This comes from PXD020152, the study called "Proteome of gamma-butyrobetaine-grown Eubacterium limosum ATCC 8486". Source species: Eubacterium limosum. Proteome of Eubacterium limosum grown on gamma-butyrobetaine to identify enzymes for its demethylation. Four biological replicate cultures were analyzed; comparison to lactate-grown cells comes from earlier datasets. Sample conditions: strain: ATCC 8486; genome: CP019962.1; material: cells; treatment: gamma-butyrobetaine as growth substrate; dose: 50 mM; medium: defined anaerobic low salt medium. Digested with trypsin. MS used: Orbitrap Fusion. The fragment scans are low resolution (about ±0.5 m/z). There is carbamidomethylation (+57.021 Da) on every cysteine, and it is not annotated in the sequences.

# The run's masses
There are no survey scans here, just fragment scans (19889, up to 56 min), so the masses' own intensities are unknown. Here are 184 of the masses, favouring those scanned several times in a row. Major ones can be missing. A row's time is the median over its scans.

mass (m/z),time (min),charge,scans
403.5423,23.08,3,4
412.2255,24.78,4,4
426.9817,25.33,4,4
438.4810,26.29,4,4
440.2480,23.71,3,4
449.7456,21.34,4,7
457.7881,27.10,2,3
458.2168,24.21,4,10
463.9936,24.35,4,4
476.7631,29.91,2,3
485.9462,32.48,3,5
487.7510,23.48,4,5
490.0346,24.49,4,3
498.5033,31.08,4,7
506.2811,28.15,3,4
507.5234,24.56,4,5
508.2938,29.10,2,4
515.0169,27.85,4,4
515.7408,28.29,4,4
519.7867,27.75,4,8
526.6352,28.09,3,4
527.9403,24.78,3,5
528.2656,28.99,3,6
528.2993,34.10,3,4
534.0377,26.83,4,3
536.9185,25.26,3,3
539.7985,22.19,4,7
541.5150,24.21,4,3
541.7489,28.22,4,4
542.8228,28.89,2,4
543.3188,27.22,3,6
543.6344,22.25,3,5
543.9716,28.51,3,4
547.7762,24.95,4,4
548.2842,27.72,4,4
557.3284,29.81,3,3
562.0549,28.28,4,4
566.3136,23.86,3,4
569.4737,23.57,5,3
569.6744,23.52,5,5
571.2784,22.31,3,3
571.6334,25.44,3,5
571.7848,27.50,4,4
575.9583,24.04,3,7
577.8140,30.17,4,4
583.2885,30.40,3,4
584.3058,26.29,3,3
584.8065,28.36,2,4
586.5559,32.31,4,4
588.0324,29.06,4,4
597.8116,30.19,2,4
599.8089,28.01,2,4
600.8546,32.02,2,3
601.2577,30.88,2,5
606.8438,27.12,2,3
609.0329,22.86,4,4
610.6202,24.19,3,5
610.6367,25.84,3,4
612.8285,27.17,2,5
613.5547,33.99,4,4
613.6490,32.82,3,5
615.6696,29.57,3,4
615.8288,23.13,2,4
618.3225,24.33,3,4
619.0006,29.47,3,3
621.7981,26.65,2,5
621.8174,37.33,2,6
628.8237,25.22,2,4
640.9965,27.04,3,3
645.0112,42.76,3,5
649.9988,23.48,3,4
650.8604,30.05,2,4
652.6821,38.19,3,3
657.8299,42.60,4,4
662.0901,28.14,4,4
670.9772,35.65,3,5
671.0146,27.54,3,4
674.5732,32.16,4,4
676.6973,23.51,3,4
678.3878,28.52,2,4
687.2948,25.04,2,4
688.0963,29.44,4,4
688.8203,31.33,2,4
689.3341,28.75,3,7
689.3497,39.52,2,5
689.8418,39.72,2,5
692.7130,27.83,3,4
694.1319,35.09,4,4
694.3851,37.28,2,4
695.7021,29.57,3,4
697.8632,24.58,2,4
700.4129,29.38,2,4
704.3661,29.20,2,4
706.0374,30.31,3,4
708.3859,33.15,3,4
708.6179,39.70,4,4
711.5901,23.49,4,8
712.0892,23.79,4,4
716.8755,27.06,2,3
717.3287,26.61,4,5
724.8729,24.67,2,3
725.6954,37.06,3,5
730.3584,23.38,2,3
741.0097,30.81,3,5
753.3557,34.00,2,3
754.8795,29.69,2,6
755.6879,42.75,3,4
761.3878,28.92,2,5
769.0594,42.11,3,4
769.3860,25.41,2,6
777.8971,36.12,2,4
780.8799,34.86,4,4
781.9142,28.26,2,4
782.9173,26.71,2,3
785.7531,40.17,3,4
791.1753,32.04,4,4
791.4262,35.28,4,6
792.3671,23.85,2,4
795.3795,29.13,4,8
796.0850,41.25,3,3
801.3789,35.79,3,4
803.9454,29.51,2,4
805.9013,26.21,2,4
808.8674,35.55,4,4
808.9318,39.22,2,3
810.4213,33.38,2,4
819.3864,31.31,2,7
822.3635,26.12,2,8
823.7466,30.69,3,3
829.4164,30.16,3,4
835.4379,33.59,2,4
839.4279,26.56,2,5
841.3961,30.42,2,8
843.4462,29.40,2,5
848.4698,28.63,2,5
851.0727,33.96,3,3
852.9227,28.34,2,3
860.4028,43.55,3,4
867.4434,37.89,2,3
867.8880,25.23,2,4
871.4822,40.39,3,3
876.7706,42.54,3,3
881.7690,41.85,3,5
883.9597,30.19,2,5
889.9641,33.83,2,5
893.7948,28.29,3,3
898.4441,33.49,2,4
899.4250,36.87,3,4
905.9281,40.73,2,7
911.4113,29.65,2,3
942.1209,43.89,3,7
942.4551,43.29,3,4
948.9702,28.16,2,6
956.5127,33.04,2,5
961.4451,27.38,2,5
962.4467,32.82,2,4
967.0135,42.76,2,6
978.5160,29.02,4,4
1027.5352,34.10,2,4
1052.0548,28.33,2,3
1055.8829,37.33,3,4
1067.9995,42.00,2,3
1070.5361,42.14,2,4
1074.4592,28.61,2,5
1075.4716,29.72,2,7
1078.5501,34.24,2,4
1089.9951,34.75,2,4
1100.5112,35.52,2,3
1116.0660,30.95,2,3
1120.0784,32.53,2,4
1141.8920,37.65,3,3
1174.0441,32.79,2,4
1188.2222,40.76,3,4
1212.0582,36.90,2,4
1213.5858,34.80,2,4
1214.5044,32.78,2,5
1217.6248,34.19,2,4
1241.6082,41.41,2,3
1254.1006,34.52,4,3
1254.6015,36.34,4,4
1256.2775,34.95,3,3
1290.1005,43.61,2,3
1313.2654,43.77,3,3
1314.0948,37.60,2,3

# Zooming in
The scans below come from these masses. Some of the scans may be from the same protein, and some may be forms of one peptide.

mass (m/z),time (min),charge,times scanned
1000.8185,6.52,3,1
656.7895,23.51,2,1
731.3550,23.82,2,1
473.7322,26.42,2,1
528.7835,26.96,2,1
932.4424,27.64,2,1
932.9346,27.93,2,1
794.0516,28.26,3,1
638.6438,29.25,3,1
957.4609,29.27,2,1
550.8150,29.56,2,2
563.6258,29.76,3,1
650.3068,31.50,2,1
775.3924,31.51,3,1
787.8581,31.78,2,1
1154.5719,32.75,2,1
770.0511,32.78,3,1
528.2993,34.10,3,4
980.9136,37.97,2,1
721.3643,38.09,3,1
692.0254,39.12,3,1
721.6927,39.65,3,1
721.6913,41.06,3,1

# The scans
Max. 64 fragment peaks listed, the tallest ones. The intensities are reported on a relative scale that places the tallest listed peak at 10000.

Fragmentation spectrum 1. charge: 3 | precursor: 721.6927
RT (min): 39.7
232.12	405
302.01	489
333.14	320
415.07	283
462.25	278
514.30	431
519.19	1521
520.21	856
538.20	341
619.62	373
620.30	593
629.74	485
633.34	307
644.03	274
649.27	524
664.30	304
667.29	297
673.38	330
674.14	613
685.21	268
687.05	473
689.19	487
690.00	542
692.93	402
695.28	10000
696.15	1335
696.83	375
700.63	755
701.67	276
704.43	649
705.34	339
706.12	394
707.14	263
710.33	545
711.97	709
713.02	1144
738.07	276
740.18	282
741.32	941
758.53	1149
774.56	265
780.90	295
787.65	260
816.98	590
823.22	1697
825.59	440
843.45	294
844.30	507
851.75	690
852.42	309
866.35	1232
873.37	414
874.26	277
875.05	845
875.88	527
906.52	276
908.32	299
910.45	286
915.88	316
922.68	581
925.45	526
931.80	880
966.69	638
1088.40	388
Peak identities:
y2 232.12
b3 302.01
y3 333.14
b4 415.07
y4 462.25
b5 514.30
y5 519.19
y11++ 538.20
y14++ 711.97
b7 741.32
b15++ 758.53
b16++ 823.22
y16++ 825.59
y17-NH3++ or y17-H2O++ 866.35
y17++ 875.05
b9 925.45
y18++ 931.80
b10 1088.40
Proposed peptide: N(+0.98)GEIVNIALYGIDAAEGETGR (fairly high, 95%)
Protein: LytR family transcriptional regulator (B2M23_14055, A0AAC9QV65)

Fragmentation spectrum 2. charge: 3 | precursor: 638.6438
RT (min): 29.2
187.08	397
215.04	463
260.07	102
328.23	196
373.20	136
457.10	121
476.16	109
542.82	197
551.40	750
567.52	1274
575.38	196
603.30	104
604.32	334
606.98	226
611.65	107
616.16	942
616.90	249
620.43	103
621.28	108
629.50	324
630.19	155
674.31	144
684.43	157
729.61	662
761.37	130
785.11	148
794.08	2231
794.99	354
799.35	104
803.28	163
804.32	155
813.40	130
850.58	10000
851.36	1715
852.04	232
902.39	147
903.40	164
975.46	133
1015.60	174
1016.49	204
Peak identities:
a2 187.08
b2 215.04
y9++ 551.40
y14+++ 567.52
y10-H2O++ 606.98
y10++ 616.16
b11-H2O++ 616.90
y12++ 729.61
y13++ 794.08
y14++ 850.58
Proposed peptide: DVIENIEPKDPDWESK (fairly high, 90%)
Protein: Nicotinate-nucleotide--dimethylbenzimidazole phosphoribosyltransferase (cobT, A0AAC9QSG4)

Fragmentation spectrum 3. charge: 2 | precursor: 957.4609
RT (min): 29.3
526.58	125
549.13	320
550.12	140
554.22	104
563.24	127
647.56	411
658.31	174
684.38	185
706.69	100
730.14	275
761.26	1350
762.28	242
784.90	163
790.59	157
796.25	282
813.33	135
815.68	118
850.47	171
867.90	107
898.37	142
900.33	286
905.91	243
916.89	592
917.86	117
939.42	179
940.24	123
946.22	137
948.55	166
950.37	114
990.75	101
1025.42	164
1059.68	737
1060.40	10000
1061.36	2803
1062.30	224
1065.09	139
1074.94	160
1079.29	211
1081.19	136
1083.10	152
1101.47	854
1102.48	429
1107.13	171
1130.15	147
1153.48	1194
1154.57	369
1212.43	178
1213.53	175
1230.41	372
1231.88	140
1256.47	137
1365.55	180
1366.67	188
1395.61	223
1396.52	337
Peak identities:
y4 549.13
y4 isotope 550.12
y6 761.26
y6 isotope 762.28
b7-NH3 796.25
y15++ 900.33
y9 1101.47
y9 isotope 1102.48
b10 1153.48
b10 isotope 1154.57
y10 1230.41
Proposed peptide: DVIENIEPKDPDWESK (fairly high, 90%)
Protein: Nicotinate-nucleotide--dimethylbenzimidazole phosphoribosyltransferase (cobT, A0AAC9QSG4)

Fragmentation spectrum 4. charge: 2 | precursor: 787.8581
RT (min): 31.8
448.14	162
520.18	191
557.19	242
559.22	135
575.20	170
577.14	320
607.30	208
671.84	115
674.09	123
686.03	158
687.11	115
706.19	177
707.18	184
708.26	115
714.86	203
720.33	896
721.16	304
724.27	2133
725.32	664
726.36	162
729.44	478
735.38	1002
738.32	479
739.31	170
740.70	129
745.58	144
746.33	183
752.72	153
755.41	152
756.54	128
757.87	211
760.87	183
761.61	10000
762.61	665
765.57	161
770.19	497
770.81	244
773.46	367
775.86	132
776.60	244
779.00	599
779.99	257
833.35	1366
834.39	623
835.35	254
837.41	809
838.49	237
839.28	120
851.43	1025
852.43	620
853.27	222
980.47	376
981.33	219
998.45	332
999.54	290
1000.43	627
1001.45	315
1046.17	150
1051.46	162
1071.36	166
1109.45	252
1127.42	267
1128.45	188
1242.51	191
Peak identities:
b5-H2O 557.19
y5 577.14
b6-H2O or b12-H2O++ 720.33
y6 724.27
y6 isotope 725.32
b6 738.32
b6 isotope 739.31
precursor-H2O++ 779.00
b7-H2O 833.35
y7 837.41
y7 isotope 838.49
b7 851.43
b7 isotope 852.43
b8-H2O 980.47
b8 998.45
y8 1000.43
y8 isotope 1001.45
b9-H2O 1109.45
b9 1127.42
b9 isotope 1128.45
Proposed peptide: EKMDAYIFEDQSV (high, 99%)
Protein: LytR family transcriptional regulator (B2M23_14055, A0AAC9QV65)

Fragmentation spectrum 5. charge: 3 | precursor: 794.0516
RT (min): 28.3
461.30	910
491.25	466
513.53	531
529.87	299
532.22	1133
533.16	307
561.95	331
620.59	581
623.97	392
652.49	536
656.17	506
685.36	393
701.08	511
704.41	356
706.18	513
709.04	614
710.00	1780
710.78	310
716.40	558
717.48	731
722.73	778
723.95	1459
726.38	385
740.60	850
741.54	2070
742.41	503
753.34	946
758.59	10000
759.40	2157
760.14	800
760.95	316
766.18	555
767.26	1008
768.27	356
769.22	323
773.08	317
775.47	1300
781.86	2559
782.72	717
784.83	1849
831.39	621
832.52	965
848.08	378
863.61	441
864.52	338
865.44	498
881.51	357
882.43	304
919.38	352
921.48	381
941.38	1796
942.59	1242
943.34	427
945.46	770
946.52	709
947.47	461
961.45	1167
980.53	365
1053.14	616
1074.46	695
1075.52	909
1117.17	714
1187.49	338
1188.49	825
Peak identities:
y4 491.25
y11++ 623.97
y13++ 710.00
y6 716.40
b16++ 832.52
y8 945.46
b9 961.45
b21++ 1117.17
Proposed peptide: ASDLKDAFIN(+0.98)GTSLNDPQSQEK selected as M+1 (low, 55%); else ASDLKDAFINGTSLN(+0.98)DPQSQEK selected as M+1 (very low, 30%)
Protein: Uncharacterized protein (B2M23_14050, A0AAC9QVU2)

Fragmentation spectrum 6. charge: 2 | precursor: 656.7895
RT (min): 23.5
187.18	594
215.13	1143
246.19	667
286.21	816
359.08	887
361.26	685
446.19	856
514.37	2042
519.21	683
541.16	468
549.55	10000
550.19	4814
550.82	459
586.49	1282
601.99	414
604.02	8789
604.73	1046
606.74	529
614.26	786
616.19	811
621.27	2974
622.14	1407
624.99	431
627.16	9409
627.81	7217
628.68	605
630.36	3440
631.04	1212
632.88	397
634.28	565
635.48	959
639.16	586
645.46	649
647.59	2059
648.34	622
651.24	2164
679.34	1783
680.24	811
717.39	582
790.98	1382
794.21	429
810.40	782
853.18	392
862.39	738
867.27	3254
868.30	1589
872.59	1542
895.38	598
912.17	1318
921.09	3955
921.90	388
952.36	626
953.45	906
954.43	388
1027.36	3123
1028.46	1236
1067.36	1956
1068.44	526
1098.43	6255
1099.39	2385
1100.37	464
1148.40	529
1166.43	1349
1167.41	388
Peak identities:
a2 187.18
b2 215.13
y2 246.19
b3 286.21
y3 361.26
b4 446.19
y9++ 514.37
y5 519.21
y10++ 549.55
b6-H2O 616.19
b6 634.28
precursor-H2O++ 647.59
y6 679.34
y6 isotope 680.24
b7 794.21
y7 810.40
y8 867.27
y8 isotope 868.30
b9 952.36
y9 1027.36
y9 isotope 1028.46
b10 1067.36
b10 isotope 1068.44
y10 1098.43
y10 isotope 1099.39
b11-H2O 1148.40
b11 1166.43
b11 isotope 1167.41
Proposed peptide: TIACGMCGTDVK (high, 99%)
Protein: Sorbitol dehydrogenase (B2M23_05465, A0AAC9W2J0)

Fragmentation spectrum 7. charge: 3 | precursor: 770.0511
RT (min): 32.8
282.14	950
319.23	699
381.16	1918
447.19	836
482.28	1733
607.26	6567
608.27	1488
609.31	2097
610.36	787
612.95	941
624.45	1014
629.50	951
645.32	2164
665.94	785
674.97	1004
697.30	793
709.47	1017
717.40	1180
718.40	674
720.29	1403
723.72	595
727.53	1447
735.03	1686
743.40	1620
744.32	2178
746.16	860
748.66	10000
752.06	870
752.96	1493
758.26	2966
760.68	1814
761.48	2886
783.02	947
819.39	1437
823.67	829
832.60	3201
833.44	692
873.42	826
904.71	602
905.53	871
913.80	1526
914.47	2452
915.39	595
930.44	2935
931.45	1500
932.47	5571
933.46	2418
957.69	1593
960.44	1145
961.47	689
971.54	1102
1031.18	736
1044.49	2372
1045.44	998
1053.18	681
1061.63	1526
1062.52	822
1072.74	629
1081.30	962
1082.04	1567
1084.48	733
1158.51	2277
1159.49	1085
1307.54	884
Peak identities:
y4 482.28
y10++ 612.95
b11++ 624.45
y5 645.32
b12-H2O++ 665.94
b12++ 674.97
b13-H2O++ 709.47
y6 744.32
b14++ 783.02
b15++ 832.60
y7 873.42
b16++ 913.80
b17++ 957.69
y8 960.44
y8 isotope 961.47
b9 971.54
b18++ 1031.18
y9-NH3 1044.49
y9-NH3 isotope 1045.44
y18-H2O++ 1053.18
y9 1061.63
y9 isotope 1062.52
b19-H2O++ 1072.74
b10 1084.48
Proposed peptide: NASLNLDKDIYTSEVYSFTK (high, 99%)
Protein: Xanthine phosphoribosyltransferase (xpt, A0AAC9QV49)

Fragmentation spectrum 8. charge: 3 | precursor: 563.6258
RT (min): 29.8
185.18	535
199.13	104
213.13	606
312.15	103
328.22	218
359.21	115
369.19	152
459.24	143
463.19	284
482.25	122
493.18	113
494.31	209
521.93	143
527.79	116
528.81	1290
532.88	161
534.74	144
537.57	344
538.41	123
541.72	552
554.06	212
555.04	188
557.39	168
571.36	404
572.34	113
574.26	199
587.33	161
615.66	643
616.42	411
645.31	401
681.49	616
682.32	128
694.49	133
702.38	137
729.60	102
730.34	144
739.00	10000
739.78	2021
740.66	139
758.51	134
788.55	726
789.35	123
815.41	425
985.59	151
Peak identities:
a2 185.18
b2 213.13
b3 328.22
b9++ 494.31
y9-H2O++ 528.81
y5 571.36
y5 isotope 572.34
y12++ 681.49
y13++ 739.00
y14++ 788.55
Proposed peptide: LVDMGVKEDMPDLVK (high, 99%)
Protein: Nicotinate-nucleotide--dimethylbenzimidazole phosphoribosyltransferase (cobT, A0AAC9QSG4)

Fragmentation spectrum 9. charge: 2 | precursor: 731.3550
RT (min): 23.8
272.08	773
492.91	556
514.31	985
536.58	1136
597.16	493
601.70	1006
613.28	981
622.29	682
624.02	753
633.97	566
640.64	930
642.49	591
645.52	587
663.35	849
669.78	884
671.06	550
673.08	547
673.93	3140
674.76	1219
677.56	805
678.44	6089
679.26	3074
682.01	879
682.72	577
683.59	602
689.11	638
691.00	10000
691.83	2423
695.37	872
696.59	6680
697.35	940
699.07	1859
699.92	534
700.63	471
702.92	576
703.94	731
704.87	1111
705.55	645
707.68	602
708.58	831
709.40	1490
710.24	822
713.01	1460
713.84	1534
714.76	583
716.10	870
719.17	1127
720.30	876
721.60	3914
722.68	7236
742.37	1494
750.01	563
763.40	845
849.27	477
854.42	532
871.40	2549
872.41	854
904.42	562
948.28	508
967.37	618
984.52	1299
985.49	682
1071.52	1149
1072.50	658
Peak identities:
y2 272.08
y8++ 492.91
y4 514.31
y10++ 601.70
y5 613.28
y11++ 645.52
y12++ 673.93
precursor-H2O++ 722.68
y6 742.37
b8 849.27
y7-NH3 854.42
y7 871.40
y7 isotope 872.41
b9 948.28
y8 984.52
y8 isotope 985.49
y9 1071.52
y9 isotope 1072.50
Proposed peptide: DGSMSLEEVNKPR (high, 99%)
Protein: Sorbitol dehydrogenase (B2M23_05465, A0AAC9W2J0)

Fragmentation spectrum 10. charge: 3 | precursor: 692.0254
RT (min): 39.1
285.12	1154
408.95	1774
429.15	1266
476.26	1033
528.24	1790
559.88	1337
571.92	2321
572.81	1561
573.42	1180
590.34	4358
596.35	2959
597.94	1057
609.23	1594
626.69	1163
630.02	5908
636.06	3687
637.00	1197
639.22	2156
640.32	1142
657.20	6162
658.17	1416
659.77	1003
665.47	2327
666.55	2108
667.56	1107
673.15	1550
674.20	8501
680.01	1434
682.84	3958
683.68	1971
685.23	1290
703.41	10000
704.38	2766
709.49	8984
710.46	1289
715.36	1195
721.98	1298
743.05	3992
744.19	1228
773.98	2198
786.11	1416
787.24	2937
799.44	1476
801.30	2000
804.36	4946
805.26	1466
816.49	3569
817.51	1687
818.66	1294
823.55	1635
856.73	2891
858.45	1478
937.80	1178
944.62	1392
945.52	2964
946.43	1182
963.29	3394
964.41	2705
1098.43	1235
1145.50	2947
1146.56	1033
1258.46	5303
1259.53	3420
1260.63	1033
Peak identities:
y7++ 408.95
b4 429.15
y4 476.26
b5 528.24
b10++ 573.42
y5 590.34
b11++ 630.02
y11++ 636.06
b6 657.20
b6 isotope 658.17
y6 703.41
y6 isotope 704.38
y12++ 709.49
b13++ 743.05
y13++ 773.98
y7-NH3 799.44
b7 804.36
b7 isotope 805.26
y7 816.49
y7 isotope 817.51
y14++ 823.55
b15++ 856.73
y16++ 945.52
b10 1145.50
b10 isotope 1146.56
b11 1258.46
b11 isotope 1259.53
Proposed peptide: ALDEVEFPDELIINLDTK (high, 99%)
Protein: Phosphatase (B2M23_08335, A0AAC9W315)

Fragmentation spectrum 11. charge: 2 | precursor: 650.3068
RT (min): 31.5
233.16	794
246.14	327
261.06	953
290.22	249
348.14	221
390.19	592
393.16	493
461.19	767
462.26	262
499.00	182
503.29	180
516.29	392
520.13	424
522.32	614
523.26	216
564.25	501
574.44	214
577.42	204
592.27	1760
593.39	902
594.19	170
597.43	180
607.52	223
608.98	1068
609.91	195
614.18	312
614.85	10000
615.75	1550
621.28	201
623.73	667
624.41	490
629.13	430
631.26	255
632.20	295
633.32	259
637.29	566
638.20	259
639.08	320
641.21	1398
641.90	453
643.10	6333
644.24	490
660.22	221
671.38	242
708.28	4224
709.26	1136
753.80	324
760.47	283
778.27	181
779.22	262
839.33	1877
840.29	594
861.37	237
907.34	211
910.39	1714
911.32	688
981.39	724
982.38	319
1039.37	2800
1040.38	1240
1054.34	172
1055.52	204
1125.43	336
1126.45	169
Peak identities:
a2 233.16
y2 246.14
b2 261.06
b3 390.19
y3 393.16
b4 461.19
b4 isotope 462.26
y4 522.32
y4 isotope 523.26
a5 564.25
b5 592.27
b5 isotope 593.39
a6 621.28
b6-H2O 631.26
precursor-H2O++ 641.21
y6 708.28
y6 isotope 709.26
b7 778.27
y7 839.33
y7 isotope 840.29
b8 907.34
y8 910.39
y8 isotope 911.32
y9 1039.37
y9 isotope 1040.38
b9 1054.34
b10 1125.43
b10 isotope 1126.45
Proposed peptide: LFEAMGEEFAR (high, 99%)
Protein: Xanthine phosphoribosyltransferase (xpt, A0AAC9QV49)

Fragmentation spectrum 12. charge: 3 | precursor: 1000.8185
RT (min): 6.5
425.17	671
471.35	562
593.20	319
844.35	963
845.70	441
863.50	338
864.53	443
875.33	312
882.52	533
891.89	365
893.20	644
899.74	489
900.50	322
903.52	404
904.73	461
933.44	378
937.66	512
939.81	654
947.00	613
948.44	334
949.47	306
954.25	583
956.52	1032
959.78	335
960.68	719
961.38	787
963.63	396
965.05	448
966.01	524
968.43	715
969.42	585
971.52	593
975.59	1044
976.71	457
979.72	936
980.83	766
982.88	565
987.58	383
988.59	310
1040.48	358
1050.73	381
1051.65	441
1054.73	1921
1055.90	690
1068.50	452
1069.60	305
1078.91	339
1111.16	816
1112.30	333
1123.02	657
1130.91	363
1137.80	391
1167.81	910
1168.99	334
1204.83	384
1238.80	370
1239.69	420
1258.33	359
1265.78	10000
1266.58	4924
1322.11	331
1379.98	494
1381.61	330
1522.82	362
Peak identities:
b4 471.35
y22+++ 844.35
y7 903.52
y8 960.68
y16++ 975.59
b10 1051.65
y18++ 1054.73
y19++ 1111.16
y20++ 1167.81
b21++ 1204.83
y22++ 1265.78
y24++ 1379.98
Proposed peptide: ELDIPVILGTDTHFCTDIGYFPYADK (fairly high, 90%)
Protein: Phosphatase (B2M23_08335, A0AAC9W315)

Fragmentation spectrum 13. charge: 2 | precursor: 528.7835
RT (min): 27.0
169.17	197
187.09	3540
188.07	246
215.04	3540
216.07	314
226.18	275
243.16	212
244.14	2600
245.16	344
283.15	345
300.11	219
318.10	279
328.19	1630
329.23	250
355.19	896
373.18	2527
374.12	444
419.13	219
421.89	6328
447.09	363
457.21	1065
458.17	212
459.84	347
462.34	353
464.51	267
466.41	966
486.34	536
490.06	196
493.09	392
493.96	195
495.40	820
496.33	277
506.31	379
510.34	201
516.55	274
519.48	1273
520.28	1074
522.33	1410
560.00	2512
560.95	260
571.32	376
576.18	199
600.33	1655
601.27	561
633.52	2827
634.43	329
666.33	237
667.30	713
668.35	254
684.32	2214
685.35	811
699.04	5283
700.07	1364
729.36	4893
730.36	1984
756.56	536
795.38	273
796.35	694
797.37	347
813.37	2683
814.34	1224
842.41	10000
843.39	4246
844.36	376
Peak identities:
a2 187.09
b2 215.04
y2-H2O 226.18
y2 244.14
a3 300.11
b3 328.19
y3-H2O 355.19
y3 373.18
y3 isotope 374.12
y7++ 421.89
b4 457.21
b4 isotope 458.17
y4 486.34
b5 571.32
y5 600.33
y5 isotope 601.27
b6-H2O 666.33
b6-NH3 667.30
b6-NH3 isotope 668.35
b6 684.32
b6 isotope 685.35
y6 729.36
y6 isotope 730.36
b7-H2O 795.38
b7-NH3 796.35
b7-NH3 isotope 797.37
b7 813.37
b7 isotope 814.34
y7 842.41
y7 isotope 843.39
Proposed peptide: DVIENIEPK (high, 99%)
Protein: Nicotinate-nucleotide--dimethylbenzimidazole phosphoribosyltransferase (cobT, A0AAC9QSG4)

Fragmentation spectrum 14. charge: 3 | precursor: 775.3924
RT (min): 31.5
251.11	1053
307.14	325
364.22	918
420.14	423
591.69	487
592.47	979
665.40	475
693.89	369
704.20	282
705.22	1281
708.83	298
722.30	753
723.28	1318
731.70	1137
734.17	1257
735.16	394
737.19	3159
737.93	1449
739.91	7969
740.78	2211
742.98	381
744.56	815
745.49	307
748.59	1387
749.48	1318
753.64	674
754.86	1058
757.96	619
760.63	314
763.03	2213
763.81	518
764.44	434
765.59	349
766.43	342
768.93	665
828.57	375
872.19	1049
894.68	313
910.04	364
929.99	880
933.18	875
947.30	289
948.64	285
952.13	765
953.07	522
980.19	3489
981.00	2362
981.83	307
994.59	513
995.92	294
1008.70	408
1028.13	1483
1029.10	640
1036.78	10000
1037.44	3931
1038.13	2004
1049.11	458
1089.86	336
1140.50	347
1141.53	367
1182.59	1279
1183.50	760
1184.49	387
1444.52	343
Peak identities: -
Proposed peptide: none found

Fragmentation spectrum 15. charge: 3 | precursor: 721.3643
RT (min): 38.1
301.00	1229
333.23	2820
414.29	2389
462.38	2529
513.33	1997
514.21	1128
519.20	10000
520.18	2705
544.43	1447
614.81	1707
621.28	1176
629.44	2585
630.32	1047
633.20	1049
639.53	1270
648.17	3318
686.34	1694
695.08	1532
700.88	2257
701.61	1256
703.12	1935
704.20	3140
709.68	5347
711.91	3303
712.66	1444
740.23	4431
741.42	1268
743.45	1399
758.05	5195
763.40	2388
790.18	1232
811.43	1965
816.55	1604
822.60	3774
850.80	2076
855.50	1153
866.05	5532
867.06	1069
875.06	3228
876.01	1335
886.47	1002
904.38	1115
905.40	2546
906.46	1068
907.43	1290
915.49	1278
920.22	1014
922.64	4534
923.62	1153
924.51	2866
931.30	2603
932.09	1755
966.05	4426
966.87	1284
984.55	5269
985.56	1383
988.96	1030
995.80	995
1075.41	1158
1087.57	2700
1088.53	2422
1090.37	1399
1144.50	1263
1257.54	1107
Compared with scan 1, the neutral mass is about 0.99 Da lighter. Recurring here: that scan's b15++, y3, y4, y5, y14++ and y17++.
Peak identities:
b3 301.00
y3 333.23
b4 414.29
y4 462.38
b5 513.33
y5 519.20
y5 isotope 520.18
b10++ 544.43
b12++ 629.44
y6 648.17
y14++ 711.91
b7 740.23
b7 isotope 741.42
b15++ 758.05
y8 790.18
b8 811.43
b16++ 822.60
b17++ 850.80
y17++ 875.06
y9 905.40
y9 isotope 906.46
b18++ 915.49
y18-H2O++ 922.64
b9 924.51
b19++ 966.05
y11 1075.41
b10 1087.57
b11 1144.50
b12 1257.54
Proposed peptide: NGEIVNIALYGIDAAEGETGR (high, 99%)
Protein: LytR family transcriptional regulator (B2M23_14055, A0AAC9QV65)

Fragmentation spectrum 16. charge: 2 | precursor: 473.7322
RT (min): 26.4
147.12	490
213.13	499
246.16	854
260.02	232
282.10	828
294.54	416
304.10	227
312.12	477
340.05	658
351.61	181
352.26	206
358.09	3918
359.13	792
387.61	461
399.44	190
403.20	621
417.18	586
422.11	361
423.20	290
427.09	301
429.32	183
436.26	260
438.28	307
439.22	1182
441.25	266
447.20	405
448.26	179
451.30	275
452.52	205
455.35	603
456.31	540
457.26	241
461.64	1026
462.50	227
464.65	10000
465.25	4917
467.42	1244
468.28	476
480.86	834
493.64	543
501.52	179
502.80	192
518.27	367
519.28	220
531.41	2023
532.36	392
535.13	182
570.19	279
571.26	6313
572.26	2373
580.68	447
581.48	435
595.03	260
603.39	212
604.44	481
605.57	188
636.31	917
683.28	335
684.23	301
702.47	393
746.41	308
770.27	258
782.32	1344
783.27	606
Peak identities:
y1 147.12
y2 246.16
b3-H2O 358.09
precursor-H2O++ 464.65
b5-H2O 570.19
y5 571.26
y5 isotope 572.26
b6-H2O 683.28
y6 702.47
b7-H2O 782.32
b7-H2O isotope 783.27
Proposed peptide: EDMPDLVK (fairly high, 95%)
Protein: Nicotinate-nucleotide--dimethylbenzimidazole phosphoribosyltransferase (cobT, A0AAC9QSG4)

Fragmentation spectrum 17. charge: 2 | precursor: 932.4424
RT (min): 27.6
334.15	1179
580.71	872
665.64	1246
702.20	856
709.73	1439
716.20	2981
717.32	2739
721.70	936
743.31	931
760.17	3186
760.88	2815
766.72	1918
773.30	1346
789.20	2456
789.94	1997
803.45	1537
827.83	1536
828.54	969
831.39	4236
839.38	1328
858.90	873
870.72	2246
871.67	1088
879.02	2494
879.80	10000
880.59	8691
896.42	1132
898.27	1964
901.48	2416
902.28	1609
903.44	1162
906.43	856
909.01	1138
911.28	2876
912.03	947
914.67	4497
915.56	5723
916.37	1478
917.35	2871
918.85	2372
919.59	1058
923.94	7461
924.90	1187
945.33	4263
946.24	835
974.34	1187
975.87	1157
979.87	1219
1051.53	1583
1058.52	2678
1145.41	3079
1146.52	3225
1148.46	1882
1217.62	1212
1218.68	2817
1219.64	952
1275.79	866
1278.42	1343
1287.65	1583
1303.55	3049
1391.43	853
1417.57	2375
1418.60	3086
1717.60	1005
Peak identities:
b3 334.15
b7-NH3 702.20
y6 716.20
b8-NH3 789.20
y7 831.39
y15++ 839.38
b9-H2O 901.48
b9-H2O isotope 902.28
y8 945.33
y8 isotope 946.24
y9 1058.52
y10 1145.41
b11 1148.46
y12 1303.55
y13 1417.57
b16 1717.60
Proposed peptide: DAFINGTSLNDPQSQEK (high, 99%)
Protein: Uncharacterized protein (B2M23_14050, A0AAC9QVU2)

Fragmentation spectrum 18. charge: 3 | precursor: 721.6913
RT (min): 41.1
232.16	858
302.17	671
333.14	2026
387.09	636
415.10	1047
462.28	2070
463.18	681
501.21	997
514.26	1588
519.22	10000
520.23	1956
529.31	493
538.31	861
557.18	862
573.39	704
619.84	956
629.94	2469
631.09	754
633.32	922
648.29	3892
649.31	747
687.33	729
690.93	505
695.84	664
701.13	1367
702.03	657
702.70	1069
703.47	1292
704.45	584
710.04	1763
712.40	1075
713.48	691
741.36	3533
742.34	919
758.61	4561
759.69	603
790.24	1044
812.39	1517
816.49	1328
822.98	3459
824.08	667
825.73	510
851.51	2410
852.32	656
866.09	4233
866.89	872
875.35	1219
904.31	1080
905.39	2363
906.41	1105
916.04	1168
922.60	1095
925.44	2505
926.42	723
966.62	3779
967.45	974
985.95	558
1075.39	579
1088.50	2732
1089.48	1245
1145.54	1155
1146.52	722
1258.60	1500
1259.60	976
The same precursor as scan 1. The peaks in common include scan 1's b16++, y2, y3, y4, y5, y11++, y16++ and y17++.
Peak identities:
y2 232.16
b3 302.17
y3 333.14
b4 415.10
y4 462.28
y4 isotope 463.18
b5 514.26
y5 519.22
y5 isotope 520.23
y11-H2O++ 529.31
y11++ 538.31
b11++ 573.39
y12++ 619.84
b12++ 629.94
y6 648.29
y6 isotope 649.31
b13++ 687.33
b7 741.36
b7 isotope 742.34
b15++ 758.61
y8 790.24
b8 812.39
y16-H2O++ 816.49
b16++ 822.98
y16++ 825.73
b17++ 851.51
y17-H2O++ 866.09
y17++ 875.35
y9 905.39
y9 isotope 906.41
b18++ 916.04
y18-H2O++ 922.60
b9 925.44
b9 isotope 926.42
b19++ 966.62
b20-H2O++ 985.95
y11 1075.39
b10 1088.50
b10 isotope 1089.48
b11 1145.54
b11 isotope 1146.52
b12 1258.60
b12 isotope 1259.60
Proposed peptide: N(+0.98)GEIVNIALYGIDAAEGETGR (fairly high, 95%)
Protein: LytR family transcriptional regulator (B2M23_14055, A0AAC9QV65)

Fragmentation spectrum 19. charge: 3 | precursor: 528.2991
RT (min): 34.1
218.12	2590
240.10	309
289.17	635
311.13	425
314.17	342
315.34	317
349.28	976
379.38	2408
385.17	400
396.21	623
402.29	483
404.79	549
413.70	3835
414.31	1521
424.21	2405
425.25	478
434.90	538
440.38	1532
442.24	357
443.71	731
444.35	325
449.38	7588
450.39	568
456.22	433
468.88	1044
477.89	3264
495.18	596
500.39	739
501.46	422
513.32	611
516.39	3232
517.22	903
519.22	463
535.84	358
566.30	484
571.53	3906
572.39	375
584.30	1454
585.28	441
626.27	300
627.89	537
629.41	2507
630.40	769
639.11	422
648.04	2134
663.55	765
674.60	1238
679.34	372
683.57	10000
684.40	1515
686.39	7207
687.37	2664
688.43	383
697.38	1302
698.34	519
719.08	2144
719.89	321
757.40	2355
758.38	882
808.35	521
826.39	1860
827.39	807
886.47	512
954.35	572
Peak identities:
y2 218.12
b2-H2O 240.10
y3 289.17
b3-H2O 311.13
b7++ 349.28
y8++ 379.38
y4 402.29
b8++ 413.70
b4-H2O 424.21
b9-H2O++ 440.38
b4 442.24
y9++ 443.71
b9++ 449.38
b10-H2O++ 468.88
b10++ 477.89
y10++ 500.39
b5 513.32
y5 516.39
y5 isotope 517.22
y11++ 535.84
b6-H2O 566.30
y12++ 571.53
b6 584.30
b6 isotope 585.28
y13++ 627.89
y6 629.41
y6 isotope 630.40
b13++ 648.04
y14++ 663.55
b14-H2O++ 674.60
b7-H2O 679.34
b14++ 683.57
y7 686.39
y7 isotope 687.37
b7 697.38
b7 isotope 698.34
b15++ or y15-NH3++ 719.08
y8 757.40
y8 isotope 758.38
b8 826.39
b8 isotope 827.39
y9 886.47
Proposed peptide: EQAIAALEAGINIAAK (high, 99%)
Protein: Nicotinate-nucleotide--dimethylbenzimidazole phosphoribosyltransferase (cobT, A0AAC9QSG4)

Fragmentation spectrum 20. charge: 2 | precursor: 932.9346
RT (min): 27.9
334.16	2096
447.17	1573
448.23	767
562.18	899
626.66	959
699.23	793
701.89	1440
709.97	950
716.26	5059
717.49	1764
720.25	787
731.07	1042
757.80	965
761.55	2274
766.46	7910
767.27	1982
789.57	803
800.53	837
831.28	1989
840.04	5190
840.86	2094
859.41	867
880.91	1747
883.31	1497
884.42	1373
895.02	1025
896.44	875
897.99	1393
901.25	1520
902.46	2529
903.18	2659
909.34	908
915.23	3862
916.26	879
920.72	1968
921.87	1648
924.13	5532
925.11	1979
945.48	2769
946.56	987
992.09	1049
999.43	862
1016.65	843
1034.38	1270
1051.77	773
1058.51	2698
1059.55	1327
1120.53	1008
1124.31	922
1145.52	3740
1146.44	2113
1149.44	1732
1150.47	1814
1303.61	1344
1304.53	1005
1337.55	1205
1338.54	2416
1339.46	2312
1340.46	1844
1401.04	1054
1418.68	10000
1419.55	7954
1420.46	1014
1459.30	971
Relative to scan 17, the neutral mass is about 0.98 Da heavier. Shared peaks include that scan's b3, y6, y7, y8, y9, y10 and y12.
Peak identities:
b3 334.16
b4 447.17
b5 562.18
y6-NH3 699.23
y13++ 709.97
y6 716.26
b7 720.25
y14++ 766.46
y7 831.28
y15++ 840.04
b9-H2O 902.46
precursor-H2O++ 924.13
y8 945.48
y8 isotope 946.56
b10 1034.38
y9 1058.51
y9 isotope 1059.55
y10 1145.52
y10 isotope 1146.44
b11 1149.44
y12 1303.61
y12 isotope 1304.53
y13 1418.68
y13 isotope 1419.55
Proposed peptide: DAFIN(+0.98)GTSLNDPQSQEK (high, 99%)
Protein: Uncharacterized protein (B2M23_14050, A0AAC9QVU2)

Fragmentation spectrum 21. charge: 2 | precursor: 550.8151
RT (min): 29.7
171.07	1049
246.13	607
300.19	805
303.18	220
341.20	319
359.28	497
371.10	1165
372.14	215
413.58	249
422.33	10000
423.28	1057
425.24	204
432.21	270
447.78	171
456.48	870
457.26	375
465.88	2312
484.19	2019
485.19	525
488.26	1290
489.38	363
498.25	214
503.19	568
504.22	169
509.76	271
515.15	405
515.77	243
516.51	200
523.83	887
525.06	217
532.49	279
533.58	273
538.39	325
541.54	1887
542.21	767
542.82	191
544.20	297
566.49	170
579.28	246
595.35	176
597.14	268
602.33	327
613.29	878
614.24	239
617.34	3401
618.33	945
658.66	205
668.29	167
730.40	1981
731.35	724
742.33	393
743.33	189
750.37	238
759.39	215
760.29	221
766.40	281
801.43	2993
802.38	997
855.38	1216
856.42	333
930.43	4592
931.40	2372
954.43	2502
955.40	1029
Peak identities:
b2 171.07
y2 246.13
b3 300.19
y3-H2O 341.20
y3 359.28
b4 371.10
b4 isotope 372.14
y8++ 465.88
b5 484.19
b5 isotope 485.19
y4 488.26
y4 isotope 489.38
precursor-H2O++ 541.54
b6-H2O 595.35
b6 613.29
b6 isotope 614.24
y5 617.34
y5 isotope 618.33
y6 730.40
y6 isotope 731.35
b7 742.33
b7 isotope 743.33
y7 801.43
y7 isotope 802.38
b8 855.38
b8 isotope 856.42
y8 930.43
y8 isotope 931.40
b9 954.43
b9 isotope 955.40
Proposed peptide: AVEALEEIVK (high, 99%)
Protein: Xanthine phosphoribosyltransferase (xpt, A0AAC9QV49)

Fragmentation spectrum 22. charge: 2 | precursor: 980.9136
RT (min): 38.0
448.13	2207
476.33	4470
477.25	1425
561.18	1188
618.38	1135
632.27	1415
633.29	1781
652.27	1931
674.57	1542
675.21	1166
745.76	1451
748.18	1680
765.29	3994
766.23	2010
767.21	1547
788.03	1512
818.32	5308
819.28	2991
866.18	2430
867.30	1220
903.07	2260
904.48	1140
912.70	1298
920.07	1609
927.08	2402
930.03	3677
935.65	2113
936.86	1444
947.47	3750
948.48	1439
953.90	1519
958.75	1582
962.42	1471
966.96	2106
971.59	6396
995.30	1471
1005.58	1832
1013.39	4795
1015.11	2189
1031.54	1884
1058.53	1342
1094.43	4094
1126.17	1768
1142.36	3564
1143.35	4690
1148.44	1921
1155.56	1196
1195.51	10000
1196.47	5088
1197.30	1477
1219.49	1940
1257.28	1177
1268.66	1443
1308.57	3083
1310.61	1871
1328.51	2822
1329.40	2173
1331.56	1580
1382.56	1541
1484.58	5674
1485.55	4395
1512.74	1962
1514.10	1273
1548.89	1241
Peak identities:
y5 476.33
y5 isotope 477.25
y7 632.27
b5 652.27
b6-NH3 748.18
b6 765.29
b6 isotope 766.23
y9 818.32
y9 isotope 819.28
b7 866.18
b7 isotope 867.30
y10 947.47
y10 isotope 948.48
precursor-H2O++ 971.59
b8-H2O 995.30
b8 1013.39
y11 1094.43
b9 1142.36
y12 1195.51
y12 isotope 1196.47
y13 1308.57
b11 1328.51
b11 isotope 1329.40
b13 1484.58
b13 isotope 1485.55
Proposed peptide: CMNDMLTFEDAGVTN(+0.98)GLA selected as M+1 (low, 55%); else other (low, 45%)
Protein: Nicotinate-nucleotide--dimethylbenzimidazole phosphoribosyltransferase (cobT, A0AAC9QSG4), if the peptide is right

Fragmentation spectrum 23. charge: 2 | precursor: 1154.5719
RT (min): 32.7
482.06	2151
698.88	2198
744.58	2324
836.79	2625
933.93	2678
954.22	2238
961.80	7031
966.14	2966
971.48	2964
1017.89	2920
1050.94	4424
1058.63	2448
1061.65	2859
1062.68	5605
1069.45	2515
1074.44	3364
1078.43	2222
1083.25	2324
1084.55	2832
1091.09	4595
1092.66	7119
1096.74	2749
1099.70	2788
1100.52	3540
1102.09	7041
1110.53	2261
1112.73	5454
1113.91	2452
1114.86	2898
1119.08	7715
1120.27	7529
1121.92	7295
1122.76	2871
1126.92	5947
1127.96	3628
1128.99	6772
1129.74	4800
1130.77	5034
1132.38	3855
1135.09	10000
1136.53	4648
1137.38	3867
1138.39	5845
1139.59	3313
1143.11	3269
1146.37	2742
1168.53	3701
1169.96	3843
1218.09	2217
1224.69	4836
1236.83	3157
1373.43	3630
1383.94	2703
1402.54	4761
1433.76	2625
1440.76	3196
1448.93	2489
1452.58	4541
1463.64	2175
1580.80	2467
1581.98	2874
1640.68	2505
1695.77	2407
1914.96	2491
The same neutral mass as scan 7, at another charge and at about the same time. The peaks in common include that scan's b9, b10, y6 and y9.
Peak identities:
y4 or b5-H2O 482.06
y6 744.58
b9 971.48
y9 1061.65
b10 1084.55
precursor-NH3++ 1146.37
y10 1224.69
y12 1452.58
y13 1580.80
y13 isotope 1581.98
y14 1695.77
Proposed peptide: NASLNLDKDIYTSEVYSFTK (fairly high, 90%)
Protein: Xanthine phosphoribosyltransferase (xpt, A0AAC9QV49)

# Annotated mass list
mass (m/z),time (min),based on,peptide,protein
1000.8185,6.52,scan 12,ELDIPVILGTDTHFCTDIGYFPYADK,Phosphatase (A0AAC9W315)
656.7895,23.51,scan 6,TIACGMCGTDVK,Sorbitol dehydrogenase (A0AAC9W2J0)
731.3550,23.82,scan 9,DGSMSLEEVNKPR,Sorbitol dehydrogenase (A0AAC9W2J0)
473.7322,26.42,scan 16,EDMPDLVK,cobT
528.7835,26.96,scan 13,DVIENIEPK,cobT
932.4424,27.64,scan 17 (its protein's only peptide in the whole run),DAFINGTSLNDPQSQEK,Uncharacterized protein (A0AAC9QVU2) (rests on one peptide)
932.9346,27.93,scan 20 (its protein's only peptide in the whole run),DAFIN(+0.98)GTSLNDPQSQEK,Uncharacterized protein (A0AAC9QVU2) (rests on one peptide)
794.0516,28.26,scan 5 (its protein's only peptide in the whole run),ASDLKDAFIN(+0.98)GTSLNDPQSQEK selected as M+1 (uncertain),Uncharacterized protein (A0AAC9QVU2) (rests on one peptide)
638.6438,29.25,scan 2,DVIENIEPKDPDWESK,cobT
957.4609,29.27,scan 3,DVIENIEPKDPDWESK,cobT
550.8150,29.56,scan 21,AVEALEEIVK,xpt
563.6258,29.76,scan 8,LVDMGVKEDMPDLVK,cobT
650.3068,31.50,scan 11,LFEAMGEEFAR,xpt
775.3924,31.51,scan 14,not assigned,-
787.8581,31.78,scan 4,EKMDAYIFEDQSV,LytR family transcriptional regulator (A0AAC9QV65)
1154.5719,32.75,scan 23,NASLNLDKDIYTSEVYSFTK,xpt
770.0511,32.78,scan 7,NASLNLDKDIYTSEVYSFTK,xpt
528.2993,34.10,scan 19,EQAIAALEAGINIAAK,cobT
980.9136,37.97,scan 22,CMNDMLTFEDAGVTN(+0.98)GLA selected as M+1 (uncertain),"cobT, if the peptide is right"
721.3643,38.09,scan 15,NGEIVNIALYGIDAAEGETGR,LytR family transcriptional regulator (A0AAC9QV65)
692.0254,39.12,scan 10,ALDEVEFPDELIINLDTK,Phosphatase (A0AAC9W315)
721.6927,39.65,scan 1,N(+0.98)GEIVNIALYGIDAAEGETGR,LytR family transcriptional regulator (A0AAC9QV65)
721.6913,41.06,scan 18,N(+0.98)GEIVNIALYGIDAAEGETGR,LytR family transcriptional regulator (A0AAC9QV65)

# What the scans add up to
- Scans 1, 4, 15 and 18: 2 peptides of LytR family transcriptional regulator (B2M23_14055, A0AAC9QV65). These scans cover residues 64-84 and 301-313 of its 313 residues.
- Scans 2, 3, 8, 13, 16 and 19: 5 peptides of Nicotinate-nucleotide--dimethylbenzimidazole phosphoribosyltransferase (cobT, A0AAC9QSG4). These scans cover residues 8-23, 113-127 and 152-167 of its 358 residues. Scan 22 may belong here too.
- Scans 5, 17 and 20: 2 peptides of Uncharacterized protein (B2M23_14050, A0AAC9QVU2). These scans cover residues 81-102 of its 240 residues.
- Scans 6 and 9: 2 peptides of Sorbitol dehydrogenase (B2M23_05465, A0AAC9W2J0). These scans cover residues 9-21 and 31-42 of its 343 residues.
- Scans 7, 11, 21 and 23: 3 peptides of Xanthine phosphoribosyltransferase (xpt, A0AAC9QV49). These scans cover residues 34-44, 83-102 and 133-142 of its 192 residues.
- Scans 10 and 12: 2 peptides of Phosphatase (B2M23_08335, A0AAC9W315). These scans cover residues 183-226 of its 251 residues.